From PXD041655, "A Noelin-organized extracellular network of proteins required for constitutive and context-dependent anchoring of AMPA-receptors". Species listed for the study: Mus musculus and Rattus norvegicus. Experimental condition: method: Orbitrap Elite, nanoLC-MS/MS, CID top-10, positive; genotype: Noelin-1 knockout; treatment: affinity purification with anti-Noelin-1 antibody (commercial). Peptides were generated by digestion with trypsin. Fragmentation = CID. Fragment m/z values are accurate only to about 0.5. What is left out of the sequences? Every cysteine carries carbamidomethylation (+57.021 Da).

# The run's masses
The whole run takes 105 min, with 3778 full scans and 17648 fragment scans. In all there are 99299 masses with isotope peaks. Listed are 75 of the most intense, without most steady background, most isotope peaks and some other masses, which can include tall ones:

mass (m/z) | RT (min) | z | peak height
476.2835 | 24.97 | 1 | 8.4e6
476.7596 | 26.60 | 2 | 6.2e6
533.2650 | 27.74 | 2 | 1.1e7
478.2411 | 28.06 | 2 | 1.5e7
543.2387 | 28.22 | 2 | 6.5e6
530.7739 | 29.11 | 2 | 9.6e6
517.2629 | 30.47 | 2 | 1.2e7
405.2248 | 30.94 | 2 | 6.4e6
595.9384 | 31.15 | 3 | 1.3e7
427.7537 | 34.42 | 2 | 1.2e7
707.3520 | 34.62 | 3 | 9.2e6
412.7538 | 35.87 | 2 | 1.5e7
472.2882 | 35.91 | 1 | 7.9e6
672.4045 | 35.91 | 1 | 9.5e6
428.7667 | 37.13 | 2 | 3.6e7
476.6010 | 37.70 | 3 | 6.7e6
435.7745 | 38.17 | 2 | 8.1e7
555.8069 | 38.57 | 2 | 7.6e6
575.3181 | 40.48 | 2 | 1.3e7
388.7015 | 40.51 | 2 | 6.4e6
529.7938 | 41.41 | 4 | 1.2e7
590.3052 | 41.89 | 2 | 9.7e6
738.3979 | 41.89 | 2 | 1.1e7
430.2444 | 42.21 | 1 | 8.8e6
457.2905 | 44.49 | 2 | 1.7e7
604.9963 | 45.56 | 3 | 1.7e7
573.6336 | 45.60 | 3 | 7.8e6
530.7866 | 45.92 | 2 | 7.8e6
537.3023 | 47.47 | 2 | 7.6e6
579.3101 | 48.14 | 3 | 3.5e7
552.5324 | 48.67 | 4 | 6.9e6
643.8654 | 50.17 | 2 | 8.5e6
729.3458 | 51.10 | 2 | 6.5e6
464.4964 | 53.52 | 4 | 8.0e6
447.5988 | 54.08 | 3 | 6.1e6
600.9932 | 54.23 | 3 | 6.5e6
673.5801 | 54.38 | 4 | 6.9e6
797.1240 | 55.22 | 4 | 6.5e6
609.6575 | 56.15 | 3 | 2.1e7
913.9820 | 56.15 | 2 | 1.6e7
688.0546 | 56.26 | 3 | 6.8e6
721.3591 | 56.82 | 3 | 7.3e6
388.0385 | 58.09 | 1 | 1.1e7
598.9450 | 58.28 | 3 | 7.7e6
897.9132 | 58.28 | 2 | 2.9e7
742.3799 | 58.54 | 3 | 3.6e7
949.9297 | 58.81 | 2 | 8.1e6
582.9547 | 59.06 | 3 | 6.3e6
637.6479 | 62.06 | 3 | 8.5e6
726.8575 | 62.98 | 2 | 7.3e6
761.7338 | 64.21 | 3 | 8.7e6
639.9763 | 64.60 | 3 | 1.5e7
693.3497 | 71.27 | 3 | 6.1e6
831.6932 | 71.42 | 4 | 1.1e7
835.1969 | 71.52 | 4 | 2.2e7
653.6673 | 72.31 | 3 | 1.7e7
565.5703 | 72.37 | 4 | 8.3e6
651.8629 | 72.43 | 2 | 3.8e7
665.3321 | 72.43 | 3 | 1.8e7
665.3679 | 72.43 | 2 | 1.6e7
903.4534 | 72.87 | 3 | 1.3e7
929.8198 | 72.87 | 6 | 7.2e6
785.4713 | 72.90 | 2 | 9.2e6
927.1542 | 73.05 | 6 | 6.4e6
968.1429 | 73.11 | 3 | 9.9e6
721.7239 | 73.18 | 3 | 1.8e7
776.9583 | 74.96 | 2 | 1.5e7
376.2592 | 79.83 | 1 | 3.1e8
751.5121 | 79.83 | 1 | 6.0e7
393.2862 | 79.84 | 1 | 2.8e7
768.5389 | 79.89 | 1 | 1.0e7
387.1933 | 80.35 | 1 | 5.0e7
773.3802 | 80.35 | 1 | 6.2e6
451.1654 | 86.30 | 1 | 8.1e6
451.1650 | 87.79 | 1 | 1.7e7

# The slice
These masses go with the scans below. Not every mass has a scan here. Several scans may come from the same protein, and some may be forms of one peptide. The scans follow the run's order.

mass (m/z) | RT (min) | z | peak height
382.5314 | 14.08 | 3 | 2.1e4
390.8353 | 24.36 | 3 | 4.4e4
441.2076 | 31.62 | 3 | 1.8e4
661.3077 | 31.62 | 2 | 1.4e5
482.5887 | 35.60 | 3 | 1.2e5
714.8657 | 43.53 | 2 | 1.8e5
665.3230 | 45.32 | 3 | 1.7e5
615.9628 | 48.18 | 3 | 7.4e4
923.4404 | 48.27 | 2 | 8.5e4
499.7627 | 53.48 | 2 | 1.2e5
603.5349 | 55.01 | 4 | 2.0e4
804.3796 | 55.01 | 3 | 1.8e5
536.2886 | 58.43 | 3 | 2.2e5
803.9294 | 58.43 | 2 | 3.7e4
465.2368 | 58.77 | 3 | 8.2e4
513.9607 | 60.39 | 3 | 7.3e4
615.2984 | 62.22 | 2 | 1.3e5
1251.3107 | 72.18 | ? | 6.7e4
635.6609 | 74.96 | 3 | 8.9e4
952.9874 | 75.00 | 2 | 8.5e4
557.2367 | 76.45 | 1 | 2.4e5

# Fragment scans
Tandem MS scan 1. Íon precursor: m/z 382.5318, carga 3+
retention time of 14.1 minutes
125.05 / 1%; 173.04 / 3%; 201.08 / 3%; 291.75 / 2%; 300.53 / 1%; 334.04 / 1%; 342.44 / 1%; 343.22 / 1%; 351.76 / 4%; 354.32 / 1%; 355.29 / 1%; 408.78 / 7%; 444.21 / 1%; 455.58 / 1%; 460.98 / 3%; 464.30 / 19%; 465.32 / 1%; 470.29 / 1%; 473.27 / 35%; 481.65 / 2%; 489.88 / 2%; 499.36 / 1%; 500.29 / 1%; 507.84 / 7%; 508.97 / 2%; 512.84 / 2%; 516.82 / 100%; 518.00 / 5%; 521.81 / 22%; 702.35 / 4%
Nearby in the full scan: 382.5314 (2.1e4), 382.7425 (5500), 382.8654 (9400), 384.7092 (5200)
Annotated peaks:
y9^2 516.82
y8^2 473.27
y8-H2O^2 464.30
y7^2 408.78
y9-H2O^2 507.84
y6^2 351.76
y6 702.35
b2 201.08
a2 173.04
Match: LSENPSENKK
Confidence: 99%
Alternative assignments: none

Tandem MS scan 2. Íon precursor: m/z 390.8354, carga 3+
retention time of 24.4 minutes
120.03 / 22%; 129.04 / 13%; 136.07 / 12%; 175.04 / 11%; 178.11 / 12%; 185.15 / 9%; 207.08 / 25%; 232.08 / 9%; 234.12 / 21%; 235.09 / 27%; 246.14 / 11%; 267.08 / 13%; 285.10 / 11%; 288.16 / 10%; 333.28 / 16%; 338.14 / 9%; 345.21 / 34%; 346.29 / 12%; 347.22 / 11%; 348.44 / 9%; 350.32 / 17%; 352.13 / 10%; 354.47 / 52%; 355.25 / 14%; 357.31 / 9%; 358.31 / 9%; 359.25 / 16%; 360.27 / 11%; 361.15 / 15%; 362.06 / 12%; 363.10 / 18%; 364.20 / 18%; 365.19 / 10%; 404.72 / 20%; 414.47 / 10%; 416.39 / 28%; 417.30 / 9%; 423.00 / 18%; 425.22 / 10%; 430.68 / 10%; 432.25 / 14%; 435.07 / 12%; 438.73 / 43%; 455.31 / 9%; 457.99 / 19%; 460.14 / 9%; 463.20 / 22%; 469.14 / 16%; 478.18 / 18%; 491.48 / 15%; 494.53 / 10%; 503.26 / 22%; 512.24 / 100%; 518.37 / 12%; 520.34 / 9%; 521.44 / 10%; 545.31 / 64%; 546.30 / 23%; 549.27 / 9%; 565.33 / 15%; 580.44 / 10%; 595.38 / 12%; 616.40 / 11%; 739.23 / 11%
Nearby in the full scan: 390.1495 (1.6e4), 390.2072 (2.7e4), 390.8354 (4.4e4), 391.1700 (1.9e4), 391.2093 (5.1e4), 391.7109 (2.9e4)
Annotated peaks:
y8^2 512.24
y7^2 438.73
y3-H2O 345.21
imm. F 120.03
y2 234.12
b6^2 404.72
y4 478.18
y3 363.10
b7^2 469.14
b3 432.25
a2 267.08
y6 739.23
Match: FFHCTDESK
Confidence: 99%
Alternative assignments: none

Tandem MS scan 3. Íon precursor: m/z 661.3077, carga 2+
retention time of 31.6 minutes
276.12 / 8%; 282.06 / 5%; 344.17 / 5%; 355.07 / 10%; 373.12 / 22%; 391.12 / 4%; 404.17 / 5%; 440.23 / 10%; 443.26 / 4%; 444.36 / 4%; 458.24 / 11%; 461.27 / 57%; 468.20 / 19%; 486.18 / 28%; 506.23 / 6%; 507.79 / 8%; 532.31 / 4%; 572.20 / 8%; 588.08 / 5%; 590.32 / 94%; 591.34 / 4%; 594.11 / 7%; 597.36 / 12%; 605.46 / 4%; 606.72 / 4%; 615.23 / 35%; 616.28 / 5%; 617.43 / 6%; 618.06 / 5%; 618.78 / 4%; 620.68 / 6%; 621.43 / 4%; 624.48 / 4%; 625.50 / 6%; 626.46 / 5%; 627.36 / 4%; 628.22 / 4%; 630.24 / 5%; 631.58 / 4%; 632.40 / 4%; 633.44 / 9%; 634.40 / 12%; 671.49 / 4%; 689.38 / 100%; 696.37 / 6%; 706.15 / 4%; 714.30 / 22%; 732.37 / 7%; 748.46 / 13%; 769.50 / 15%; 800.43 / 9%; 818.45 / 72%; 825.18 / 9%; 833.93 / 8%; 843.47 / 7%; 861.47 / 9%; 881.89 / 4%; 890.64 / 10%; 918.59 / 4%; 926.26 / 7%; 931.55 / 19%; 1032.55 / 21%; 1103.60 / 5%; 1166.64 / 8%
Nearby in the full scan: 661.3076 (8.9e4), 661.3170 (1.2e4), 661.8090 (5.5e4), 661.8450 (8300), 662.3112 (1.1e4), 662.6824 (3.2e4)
Annotated peaks:
y6 689.38
y5 590.32
y7 818.45
y4 461.27
b5-H2O 615.23
b4-H2O 486.18
b6-H2O 714.30
b3-H2O 373.12
y9 1032.55
y8 931.55
y7-H2O 800.43
b7 861.47
y2 276.12
b7-H2O 843.47
b6 732.37
y3 404.17
b5-H2O+i 616.28
y5+i 591.34
y4-H2O 443.26
b3 391.12
Match: ECTLEVEGQTR
Confidence: 99%
Alternative assignments: none

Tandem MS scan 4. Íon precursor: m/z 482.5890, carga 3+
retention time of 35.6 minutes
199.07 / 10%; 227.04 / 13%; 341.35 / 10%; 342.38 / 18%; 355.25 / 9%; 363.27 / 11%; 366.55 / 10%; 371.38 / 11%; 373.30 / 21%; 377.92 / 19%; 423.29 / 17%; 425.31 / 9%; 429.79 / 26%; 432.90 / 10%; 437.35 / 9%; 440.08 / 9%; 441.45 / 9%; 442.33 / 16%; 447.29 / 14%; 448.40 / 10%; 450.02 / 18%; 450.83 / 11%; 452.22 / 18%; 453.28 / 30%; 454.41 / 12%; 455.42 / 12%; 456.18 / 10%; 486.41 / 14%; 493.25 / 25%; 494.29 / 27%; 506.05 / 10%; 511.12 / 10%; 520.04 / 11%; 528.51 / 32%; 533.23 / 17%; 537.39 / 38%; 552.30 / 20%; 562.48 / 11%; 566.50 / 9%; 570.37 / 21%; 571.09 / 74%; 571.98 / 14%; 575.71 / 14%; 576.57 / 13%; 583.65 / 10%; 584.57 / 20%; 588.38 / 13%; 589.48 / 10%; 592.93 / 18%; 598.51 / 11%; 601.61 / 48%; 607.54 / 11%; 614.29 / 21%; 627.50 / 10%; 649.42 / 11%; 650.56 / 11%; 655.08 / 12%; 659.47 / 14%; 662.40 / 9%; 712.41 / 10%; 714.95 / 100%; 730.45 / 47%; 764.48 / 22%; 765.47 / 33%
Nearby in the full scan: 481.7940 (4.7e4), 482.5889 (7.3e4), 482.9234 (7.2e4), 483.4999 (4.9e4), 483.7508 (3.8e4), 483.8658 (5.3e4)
Annotated peaks:
y5 601.61
y6 730.45
y9^2 or b9^2 537.39
b9-H2O^2 or y9-H2O^2 528.51
y7^2 429.79
y3 or b3 373.30
b7^2 423.29
y11^2 659.47
y4 486.41
b5 588.38
b11^2 or y11-H2O^2 650.56
Match: QDENTKEDILLK
Confidence: 99%
Alternative assignments: none

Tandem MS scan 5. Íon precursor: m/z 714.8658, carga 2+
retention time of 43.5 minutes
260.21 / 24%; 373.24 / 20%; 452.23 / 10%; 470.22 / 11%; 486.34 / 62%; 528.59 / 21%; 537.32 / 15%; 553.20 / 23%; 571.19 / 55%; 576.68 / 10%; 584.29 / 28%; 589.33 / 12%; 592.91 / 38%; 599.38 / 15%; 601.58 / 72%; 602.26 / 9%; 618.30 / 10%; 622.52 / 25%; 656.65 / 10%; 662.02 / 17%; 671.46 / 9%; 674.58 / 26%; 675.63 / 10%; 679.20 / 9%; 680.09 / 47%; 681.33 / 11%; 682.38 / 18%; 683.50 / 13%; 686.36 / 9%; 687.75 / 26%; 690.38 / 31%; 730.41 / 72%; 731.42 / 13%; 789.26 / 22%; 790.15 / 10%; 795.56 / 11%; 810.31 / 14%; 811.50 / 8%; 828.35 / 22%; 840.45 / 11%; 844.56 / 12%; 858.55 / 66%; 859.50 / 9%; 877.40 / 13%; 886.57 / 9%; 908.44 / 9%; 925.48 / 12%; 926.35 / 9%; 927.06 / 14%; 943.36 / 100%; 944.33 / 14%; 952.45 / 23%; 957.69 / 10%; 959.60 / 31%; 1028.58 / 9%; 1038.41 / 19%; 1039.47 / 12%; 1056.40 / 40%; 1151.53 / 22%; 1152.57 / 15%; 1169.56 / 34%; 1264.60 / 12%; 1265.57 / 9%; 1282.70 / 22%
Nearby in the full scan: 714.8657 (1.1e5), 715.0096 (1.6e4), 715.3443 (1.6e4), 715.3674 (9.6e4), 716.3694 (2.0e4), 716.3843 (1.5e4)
Against scan 4, the neutral mass is about 17.03 Da lighter. Shared peaks include that scan's y4 and y6. Shifted by that mass: scan 4's b5 to 571.19.
Annotated peaks:
b8 943.36
y6 730.41
y5 or y10^2 601.58
y7 858.55
y4 486.34
b5 571.19
b9 1056.40
b10 1169.56
y8 959.60
y2 260.21
b5-H2O 553.20
b7 828.35
b11 1282.70
b10-H2O 1151.53
y3 373.24
b9-H2O 1038.41
y9^2 537.32
b10-H2O+i 1152.57
b8+i 944.33
b7-H2O 810.31
y6+i 731.42
b11-H2O 1264.60
b4 470.22
b4-H2O 452.23
y7+i 859.50
b7-H2O+i 811.50
Match: [Gln->pyro-Glu]-QDENTKEDILLK
Confidence: 99%
Alternative assignments: none

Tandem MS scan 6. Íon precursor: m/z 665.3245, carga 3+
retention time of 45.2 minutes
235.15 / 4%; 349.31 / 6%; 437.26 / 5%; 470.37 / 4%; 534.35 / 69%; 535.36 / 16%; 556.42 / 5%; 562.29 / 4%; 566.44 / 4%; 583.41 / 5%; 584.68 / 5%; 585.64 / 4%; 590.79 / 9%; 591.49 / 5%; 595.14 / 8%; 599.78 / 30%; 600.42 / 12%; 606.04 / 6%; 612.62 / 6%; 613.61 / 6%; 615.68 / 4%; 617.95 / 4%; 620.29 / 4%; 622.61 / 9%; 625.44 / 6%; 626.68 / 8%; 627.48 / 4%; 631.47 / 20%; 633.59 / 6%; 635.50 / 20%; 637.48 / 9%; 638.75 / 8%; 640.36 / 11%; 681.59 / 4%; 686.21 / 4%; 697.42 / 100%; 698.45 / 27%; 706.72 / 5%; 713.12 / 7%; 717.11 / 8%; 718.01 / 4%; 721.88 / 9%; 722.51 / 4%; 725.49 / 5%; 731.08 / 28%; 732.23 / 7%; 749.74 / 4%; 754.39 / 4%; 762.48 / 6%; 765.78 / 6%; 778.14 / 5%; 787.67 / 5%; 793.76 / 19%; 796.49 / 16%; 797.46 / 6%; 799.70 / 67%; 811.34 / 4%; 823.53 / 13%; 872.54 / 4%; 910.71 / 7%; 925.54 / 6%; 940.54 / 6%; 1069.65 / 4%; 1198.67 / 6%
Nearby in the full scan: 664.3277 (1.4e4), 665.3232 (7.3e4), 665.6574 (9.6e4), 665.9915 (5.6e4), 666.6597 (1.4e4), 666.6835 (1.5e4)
Annotated peaks:
y5 697.42
y4 534.35
b11^2 599.78
b13^2 731.08
y5+i 698.45
y6 796.49
b12-H2O^2 640.36
b13-H2O^2 721.88
b11-H2O^2 590.79
b6 637.48
b16^2 910.71
b11 1198.67
b9 940.54
y6+i 797.46
y7 925.54
b5 566.44
b8 811.34
b10 1069.65
y15^2 872.54
Match: LHSVEASSEEEVYPYVR
Confidence: 99%
Alternative assignments: none

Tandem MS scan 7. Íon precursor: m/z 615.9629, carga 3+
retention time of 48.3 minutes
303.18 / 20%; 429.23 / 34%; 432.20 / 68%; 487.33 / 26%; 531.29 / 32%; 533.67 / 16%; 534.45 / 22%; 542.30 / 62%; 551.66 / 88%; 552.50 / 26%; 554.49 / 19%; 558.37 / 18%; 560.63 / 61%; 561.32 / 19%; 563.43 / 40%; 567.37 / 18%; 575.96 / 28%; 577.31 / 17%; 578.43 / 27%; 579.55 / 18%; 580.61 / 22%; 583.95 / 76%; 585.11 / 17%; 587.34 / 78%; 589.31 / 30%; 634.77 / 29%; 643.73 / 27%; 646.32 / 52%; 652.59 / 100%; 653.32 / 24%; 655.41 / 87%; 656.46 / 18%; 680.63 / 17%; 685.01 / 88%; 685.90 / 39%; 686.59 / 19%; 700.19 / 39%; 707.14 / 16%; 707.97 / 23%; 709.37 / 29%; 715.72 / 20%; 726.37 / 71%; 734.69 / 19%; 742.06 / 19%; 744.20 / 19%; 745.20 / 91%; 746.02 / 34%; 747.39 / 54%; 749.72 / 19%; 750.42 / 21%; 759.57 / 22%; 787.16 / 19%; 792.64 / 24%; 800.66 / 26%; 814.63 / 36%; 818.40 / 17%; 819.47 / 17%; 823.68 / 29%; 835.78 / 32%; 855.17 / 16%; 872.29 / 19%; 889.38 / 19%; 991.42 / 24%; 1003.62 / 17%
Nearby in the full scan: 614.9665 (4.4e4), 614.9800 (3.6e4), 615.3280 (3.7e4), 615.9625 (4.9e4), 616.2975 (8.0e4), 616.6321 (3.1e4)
Annotated peaks:
b6 655.41
b7 726.37
y3 432.20
b5 542.30
y9^2 560.63
y6 747.39
y5 646.32
b4 429.23
y4 531.29
y14^2 823.68
y12^2 709.37
y8 991.42
b13^2 707.97
y2 303.18
b6+i 656.46
Match: AEEVILAEDETDVEQR
Confidence: 99%
Alternative assignments: none

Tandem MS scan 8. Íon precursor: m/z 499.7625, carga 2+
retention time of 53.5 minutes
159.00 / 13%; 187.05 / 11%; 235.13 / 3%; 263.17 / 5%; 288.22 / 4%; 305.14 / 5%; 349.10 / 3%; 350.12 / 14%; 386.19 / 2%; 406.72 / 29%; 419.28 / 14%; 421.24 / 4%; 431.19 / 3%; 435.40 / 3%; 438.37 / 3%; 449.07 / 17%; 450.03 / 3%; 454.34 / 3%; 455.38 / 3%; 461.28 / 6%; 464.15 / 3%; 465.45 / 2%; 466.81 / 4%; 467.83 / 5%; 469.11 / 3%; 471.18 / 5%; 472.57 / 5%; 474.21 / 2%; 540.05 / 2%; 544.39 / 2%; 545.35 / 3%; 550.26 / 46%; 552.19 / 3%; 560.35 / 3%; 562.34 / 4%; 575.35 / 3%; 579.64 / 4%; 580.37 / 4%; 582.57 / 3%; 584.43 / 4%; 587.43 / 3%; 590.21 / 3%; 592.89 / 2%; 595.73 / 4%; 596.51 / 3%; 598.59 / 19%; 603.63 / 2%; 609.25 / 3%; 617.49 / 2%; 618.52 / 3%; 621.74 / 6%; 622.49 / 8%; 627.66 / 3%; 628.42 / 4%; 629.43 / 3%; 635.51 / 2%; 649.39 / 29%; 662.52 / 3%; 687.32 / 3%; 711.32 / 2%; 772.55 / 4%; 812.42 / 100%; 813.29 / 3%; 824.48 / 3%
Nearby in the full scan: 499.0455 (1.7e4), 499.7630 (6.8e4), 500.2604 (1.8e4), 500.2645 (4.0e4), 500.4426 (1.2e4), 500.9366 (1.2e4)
Annotated peaks:
y6 812.42
y4 550.26
y5 649.39
y6^2 406.72
b4 449.07
b3 350.12
y3 419.28
a2 159.00
b2 187.05
b5-H2O 562.34
y2 288.22
b5 580.37
b4+i 450.03
y6+i 813.29
b4-H2O 431.19
b7 824.48
b6 711.32
Match: SVYVMMLR
Confidence: 99%
Alternative assignments: none

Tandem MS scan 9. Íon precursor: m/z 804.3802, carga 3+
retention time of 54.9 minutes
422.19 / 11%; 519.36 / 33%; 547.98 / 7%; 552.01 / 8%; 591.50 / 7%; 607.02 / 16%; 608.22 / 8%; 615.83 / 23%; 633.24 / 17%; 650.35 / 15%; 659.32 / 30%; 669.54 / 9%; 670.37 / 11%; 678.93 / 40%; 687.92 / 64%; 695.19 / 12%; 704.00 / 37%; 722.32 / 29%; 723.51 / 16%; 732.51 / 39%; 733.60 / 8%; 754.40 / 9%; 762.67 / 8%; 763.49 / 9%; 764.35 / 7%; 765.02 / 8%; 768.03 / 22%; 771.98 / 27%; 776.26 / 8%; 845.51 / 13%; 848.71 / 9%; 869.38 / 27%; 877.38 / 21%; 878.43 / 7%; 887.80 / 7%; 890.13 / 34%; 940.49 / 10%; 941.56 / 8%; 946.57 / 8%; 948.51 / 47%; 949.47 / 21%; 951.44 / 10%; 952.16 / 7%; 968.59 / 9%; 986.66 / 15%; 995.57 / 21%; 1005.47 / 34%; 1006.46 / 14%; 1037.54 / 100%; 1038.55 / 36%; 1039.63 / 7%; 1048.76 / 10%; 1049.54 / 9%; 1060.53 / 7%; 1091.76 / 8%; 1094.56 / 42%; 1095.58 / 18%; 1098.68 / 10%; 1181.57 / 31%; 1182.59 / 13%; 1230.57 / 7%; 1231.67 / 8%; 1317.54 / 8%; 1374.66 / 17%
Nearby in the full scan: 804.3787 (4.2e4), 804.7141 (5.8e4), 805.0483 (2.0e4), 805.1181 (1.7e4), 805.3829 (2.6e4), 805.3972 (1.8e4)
Annotated peaks:
y9 1037.54
b14^2 687.92
b9 948.51
y10 1094.56
b14-H2O^2 678.93
y14^2 732.51
y13^2 704.00
y9+i 1038.55
b10 1005.47
y17^2 890.13
y9^2 519.36
y11 1181.57
b13^2 659.32
y6 722.32
b16^2 771.98
y7 869.38
b12^2 615.83
y15^2 768.03
b9+i 949.47
b8 877.38
b20^2 995.57
y10+i 1095.58
b6 633.24
b14 1374.66
y6+i 723.51
b20-H2O^2 986.66
b13-H2O^2 650.35
b10+i 1006.46
y11+i 1182.59
b17^2 845.51
y3 422.19
y8 940.49
b13 1317.54
b11^2 552.01
y20^2 1091.76
b12 1230.57
b8+i 878.43
y10^2 547.98
y11^2 591.50
Match: GGDSCRPFAGPQSGPAFNSVFQK
Confidence: 99%
Alternative assignments: none

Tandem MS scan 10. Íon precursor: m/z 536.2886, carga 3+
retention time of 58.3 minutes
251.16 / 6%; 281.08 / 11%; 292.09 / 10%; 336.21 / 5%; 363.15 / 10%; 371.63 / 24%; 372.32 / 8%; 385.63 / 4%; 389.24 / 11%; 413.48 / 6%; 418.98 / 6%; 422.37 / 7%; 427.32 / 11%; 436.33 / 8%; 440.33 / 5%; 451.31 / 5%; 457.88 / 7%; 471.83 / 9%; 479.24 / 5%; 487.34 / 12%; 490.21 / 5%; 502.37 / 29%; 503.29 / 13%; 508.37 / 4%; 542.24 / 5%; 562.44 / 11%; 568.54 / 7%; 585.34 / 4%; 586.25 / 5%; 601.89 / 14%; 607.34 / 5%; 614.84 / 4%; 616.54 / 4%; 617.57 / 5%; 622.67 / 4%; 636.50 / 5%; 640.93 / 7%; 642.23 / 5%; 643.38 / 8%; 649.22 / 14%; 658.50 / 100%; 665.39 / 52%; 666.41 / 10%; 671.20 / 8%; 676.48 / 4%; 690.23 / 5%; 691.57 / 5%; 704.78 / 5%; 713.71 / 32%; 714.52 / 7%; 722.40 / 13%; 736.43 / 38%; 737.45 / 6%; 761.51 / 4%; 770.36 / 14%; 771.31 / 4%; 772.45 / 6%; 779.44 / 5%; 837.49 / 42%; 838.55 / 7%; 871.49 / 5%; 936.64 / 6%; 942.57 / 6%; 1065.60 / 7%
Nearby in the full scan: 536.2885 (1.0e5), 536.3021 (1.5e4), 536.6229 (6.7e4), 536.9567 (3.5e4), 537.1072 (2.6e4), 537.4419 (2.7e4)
Annotated peaks:
y11^2 658.50
y5 665.39
y7 837.49
y6 736.43
y4 502.37
y10^2 601.89
b6 770.36
y4+i 503.29
y3 389.24
b7-H2O^2 427.32
b2 292.09
b8^2 471.83
b5 671.20
b7^2 436.33
y9 1065.60
y7+i 838.55
b8 942.57
y6+i 737.45
y8 936.64
b5^2 336.21
b7 871.49
b4 542.24
b6+i 771.31
Match: YQLHEVTAYLLEK
Confidence: 99%
Alternative assignments: none

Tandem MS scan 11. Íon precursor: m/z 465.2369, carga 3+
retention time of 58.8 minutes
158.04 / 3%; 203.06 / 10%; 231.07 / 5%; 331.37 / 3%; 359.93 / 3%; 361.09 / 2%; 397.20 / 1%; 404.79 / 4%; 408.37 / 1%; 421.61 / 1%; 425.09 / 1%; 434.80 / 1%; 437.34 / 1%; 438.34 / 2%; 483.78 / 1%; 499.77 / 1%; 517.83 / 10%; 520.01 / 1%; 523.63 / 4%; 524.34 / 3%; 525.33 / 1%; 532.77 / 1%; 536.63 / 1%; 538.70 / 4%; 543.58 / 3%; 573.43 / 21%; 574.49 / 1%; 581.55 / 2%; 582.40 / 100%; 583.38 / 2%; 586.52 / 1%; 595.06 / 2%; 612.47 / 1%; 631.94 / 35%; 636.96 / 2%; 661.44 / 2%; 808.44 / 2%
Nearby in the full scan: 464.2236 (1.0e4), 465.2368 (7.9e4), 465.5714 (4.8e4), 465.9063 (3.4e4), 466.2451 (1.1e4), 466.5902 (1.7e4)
Annotated peaks:
y9^2 582.40
y10^2 631.94
y9-H2O^2 573.43
a2 203.06
b2 231.07
y6^2 404.79
y1-NH3 158.04
y4 524.34
y5^2 331.37
y5 661.44
y4+i 525.33
Match: MVEILFHYADR
Confidence: 99%
Alternative assignments: none

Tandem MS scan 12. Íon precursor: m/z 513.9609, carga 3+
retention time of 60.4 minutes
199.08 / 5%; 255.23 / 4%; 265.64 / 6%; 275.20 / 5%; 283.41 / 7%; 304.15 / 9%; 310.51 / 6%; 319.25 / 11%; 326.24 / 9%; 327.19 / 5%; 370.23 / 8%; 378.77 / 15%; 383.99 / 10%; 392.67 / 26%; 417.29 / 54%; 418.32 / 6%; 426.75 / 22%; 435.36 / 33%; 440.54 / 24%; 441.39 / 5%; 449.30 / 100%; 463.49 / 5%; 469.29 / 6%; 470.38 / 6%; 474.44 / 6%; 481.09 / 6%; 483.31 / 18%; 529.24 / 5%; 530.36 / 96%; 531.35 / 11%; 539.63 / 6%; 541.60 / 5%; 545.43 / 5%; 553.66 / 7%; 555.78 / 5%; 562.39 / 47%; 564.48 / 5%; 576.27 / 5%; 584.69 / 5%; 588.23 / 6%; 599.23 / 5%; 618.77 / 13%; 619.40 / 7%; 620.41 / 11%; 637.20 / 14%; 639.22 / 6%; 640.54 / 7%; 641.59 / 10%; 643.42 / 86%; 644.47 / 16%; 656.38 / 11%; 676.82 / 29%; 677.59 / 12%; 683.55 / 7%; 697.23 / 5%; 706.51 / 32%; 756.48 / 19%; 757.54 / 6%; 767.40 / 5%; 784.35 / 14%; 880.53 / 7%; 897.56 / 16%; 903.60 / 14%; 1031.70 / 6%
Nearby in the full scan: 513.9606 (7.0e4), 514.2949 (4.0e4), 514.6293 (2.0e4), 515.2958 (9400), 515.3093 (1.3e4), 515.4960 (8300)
Annotated peaks:
b9^2 449.30
y4 530.36
y5 643.42
y3 417.29
b11^2 562.39
y13^2 706.51
b8^2 392.67
y6 756.48
b9 897.56
y5+i 644.47
y6^2 378.77
b7 637.20
b8 784.35
y7 903.60
b12^2 618.77
y11^2 620.41
b7^2 319.25
y4+i 531.35
y2 304.15
b13^2 683.55
y9 1031.70
y6+i 757.54
y3+i 418.32
y4^2 265.64
b8-NH3 767.40
b5^2 255.23
Match: KGDAHGAFLLLLER
Confidence: 99%
Alternative assignments: none

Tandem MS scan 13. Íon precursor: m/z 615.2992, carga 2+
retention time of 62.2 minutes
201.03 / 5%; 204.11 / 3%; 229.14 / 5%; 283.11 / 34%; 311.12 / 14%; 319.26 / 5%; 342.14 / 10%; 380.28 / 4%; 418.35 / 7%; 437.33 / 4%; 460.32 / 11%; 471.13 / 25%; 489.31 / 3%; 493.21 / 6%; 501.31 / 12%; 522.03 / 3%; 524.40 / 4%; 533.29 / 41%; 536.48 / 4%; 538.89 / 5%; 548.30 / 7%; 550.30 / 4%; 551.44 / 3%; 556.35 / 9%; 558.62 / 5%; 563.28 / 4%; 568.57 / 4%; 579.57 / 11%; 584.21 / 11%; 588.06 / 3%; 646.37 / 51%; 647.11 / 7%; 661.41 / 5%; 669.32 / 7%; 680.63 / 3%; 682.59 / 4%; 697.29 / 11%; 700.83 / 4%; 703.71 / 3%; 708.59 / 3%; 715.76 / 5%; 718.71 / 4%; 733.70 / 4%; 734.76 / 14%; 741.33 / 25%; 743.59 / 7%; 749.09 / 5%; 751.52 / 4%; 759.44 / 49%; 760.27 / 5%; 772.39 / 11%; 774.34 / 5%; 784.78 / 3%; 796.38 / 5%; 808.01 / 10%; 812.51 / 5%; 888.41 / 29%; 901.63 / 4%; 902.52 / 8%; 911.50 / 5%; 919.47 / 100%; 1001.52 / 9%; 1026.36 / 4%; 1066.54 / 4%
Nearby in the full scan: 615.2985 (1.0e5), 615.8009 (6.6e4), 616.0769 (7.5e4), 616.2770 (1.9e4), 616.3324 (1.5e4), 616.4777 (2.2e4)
Annotated peaks:
a6 646.37
y7 888.41
b4-H2O 471.13
y6 741.33
y8^2 501.31
b3 342.14
y4 556.35
y8 1001.52
b2 229.14
b9-NH3 1066.54
b4 489.31
Match: DLLFGQMYDK
Confidence: 90%
Alternative assignments: none

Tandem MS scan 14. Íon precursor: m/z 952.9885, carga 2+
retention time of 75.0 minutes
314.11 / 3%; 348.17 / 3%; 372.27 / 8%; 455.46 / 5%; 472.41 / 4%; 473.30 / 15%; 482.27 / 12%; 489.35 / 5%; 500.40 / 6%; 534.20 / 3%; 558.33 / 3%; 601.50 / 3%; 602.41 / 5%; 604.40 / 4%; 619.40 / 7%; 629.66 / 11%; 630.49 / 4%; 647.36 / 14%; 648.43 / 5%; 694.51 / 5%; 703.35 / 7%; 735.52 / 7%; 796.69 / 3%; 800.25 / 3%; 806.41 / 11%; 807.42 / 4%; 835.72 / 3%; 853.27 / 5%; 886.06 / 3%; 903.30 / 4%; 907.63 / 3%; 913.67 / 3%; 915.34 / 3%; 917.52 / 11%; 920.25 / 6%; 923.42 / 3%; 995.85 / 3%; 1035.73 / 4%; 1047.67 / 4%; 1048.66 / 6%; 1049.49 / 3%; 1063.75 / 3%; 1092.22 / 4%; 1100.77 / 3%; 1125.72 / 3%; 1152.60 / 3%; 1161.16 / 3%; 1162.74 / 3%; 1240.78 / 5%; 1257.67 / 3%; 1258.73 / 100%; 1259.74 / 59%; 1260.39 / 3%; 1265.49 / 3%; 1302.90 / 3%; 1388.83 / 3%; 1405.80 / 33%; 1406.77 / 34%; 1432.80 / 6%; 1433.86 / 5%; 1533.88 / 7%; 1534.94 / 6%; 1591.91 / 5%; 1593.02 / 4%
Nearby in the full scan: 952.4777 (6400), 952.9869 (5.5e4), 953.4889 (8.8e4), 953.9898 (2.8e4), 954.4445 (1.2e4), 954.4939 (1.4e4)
Annotated peaks:
y11 1258.73
y11+i 1259.74
y12+i 1406.77
y12 1405.80
y4 473.30
b5 647.36
b4-H2O 482.27
y7 806.41
y11^2 629.66
y8-H2O 917.52
y3 372.27
y6 735.52
b13 1533.88
a5 619.40
b4 500.40
b12 1432.80
y9 1048.66
b13+i 1534.94
y13 1591.91
b5+i 648.43
y11-H2O 1240.78
b12+i 1433.86
y5 604.40
y7+i 807.42
y13+i 1593.02
a4 472.41
y9+i 1049.49
y12-NH3 1388.83
b10-H2O 1152.60
b3 314.11
Match: EALWFPLLEAMMTPQK
Confidence: 99%
Alternative assignments: none

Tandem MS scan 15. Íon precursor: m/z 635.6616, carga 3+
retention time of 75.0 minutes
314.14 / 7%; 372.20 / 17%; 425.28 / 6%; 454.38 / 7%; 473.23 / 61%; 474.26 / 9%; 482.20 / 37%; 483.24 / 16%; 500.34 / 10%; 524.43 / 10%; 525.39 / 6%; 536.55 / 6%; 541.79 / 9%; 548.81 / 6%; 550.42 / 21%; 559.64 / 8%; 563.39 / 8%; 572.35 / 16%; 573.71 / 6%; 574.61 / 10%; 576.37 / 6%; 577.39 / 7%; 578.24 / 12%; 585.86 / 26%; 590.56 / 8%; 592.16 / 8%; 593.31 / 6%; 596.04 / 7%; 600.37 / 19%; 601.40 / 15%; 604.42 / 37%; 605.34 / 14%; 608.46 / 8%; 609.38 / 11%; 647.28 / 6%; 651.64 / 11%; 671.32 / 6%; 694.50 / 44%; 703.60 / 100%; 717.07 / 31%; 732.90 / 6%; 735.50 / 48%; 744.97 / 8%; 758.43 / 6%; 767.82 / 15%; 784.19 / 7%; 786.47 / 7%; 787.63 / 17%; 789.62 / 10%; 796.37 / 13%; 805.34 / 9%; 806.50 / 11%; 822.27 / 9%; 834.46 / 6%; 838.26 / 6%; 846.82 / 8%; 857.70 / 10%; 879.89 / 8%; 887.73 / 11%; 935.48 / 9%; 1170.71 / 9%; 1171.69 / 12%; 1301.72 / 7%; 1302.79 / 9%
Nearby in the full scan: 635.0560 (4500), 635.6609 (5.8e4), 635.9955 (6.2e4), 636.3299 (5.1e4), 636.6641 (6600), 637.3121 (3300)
Same neutral mass as scan 14, in a different charge state and at about the same time. Shared peaks include scan 14's b3, b4, b5, y3, y4, y5, y6 and y7.
Annotated peaks:
y12^2 703.60
y4 473.23
y6 735.50
y12-H2O^2 694.50
b4-H2O 482.20
y5 604.42
b12^2 717.07
b10^2 585.86
b9^2 550.42
y13-H2O^2 787.63
y3 372.20
b4-H2O+i 483.24
y10-H2O^2 572.35
b13^2 767.82
y5+i 605.34
y13^2 796.37
y7 806.50
b11^2 651.64
b4 500.34
b7 857.70
b10 1170.71
y8 935.48
y4+i 474.26
b11 1301.72
b3 314.14
b13-H2O^2 758.43
b5 647.28
Match: EALWFPLLEAMMTPQK
Confidence: 99%
Alternative assignments: none

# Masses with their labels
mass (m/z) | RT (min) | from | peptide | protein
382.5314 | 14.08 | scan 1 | LSENPSENKK | Vps8
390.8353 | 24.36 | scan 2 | FFHCTDESK | Cacna1a
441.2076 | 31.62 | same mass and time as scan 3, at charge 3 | ECTLEVEGQTR | Vps8
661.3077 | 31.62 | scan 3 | ECTLEVEGQTR | Vps8
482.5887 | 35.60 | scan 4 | QDENTKEDILLK | Vps8
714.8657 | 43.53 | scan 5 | [Gln->pyro-Glu]-QDENTKEDILLK | Vps8
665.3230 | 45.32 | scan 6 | LHSVEASSEEEVYPYVR | Vps8
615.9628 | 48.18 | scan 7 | AEEVILAEDETDVEQR | Cacna1a
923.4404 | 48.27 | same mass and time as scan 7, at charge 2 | AEEVILAEDETDVEQR | Cacna1a
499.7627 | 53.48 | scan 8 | SVYVMMLR | Vps8
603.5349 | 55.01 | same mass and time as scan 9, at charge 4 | GGDSCRPFAGPQSGPAFNSVFQK | Vps8
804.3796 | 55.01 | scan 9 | GGDSCRPFAGPQSGPAFNSVFQK | Vps8
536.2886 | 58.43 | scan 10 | YQLHEVTAYLLEK | Vps8
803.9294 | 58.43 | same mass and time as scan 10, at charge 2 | YQLHEVTAYLLEK | Vps8
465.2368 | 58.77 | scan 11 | MVEILFHYADR | Vps8
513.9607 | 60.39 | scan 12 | KGDAHGAFLLLLER | Vps8
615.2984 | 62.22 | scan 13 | DLLFGQMYDK | Vps8
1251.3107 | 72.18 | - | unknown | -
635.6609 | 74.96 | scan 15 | EALWFPLLEAMMTPQK | Vps8
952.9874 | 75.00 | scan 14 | EALWFPLLEAMMTPQK | Vps8
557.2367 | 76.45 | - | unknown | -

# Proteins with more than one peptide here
- Scans 1, 3, 4, 5, 6, 8, 9, 10, 11, 12, 13, 14 and 15: 11 peptides of Vacuolar protein sorting-associated protein 8 homolog (Vps8, Q0P5W1). These scans cover residues 489-496, 547-557, 593-602, 760-776, 1064-1090, 1101-1112, 1138-1153, 1292-1302, 1317-1326 and 1390-1412 of its 1427 residues.
- Scans 2 and 7: 2 peptides of Voltage-dependent P/Q-type calcium channel subunit alpha-1A (Cacna1a, P97445). These scans cover residues 401-416 and 1354-1362 of its 2368 residues.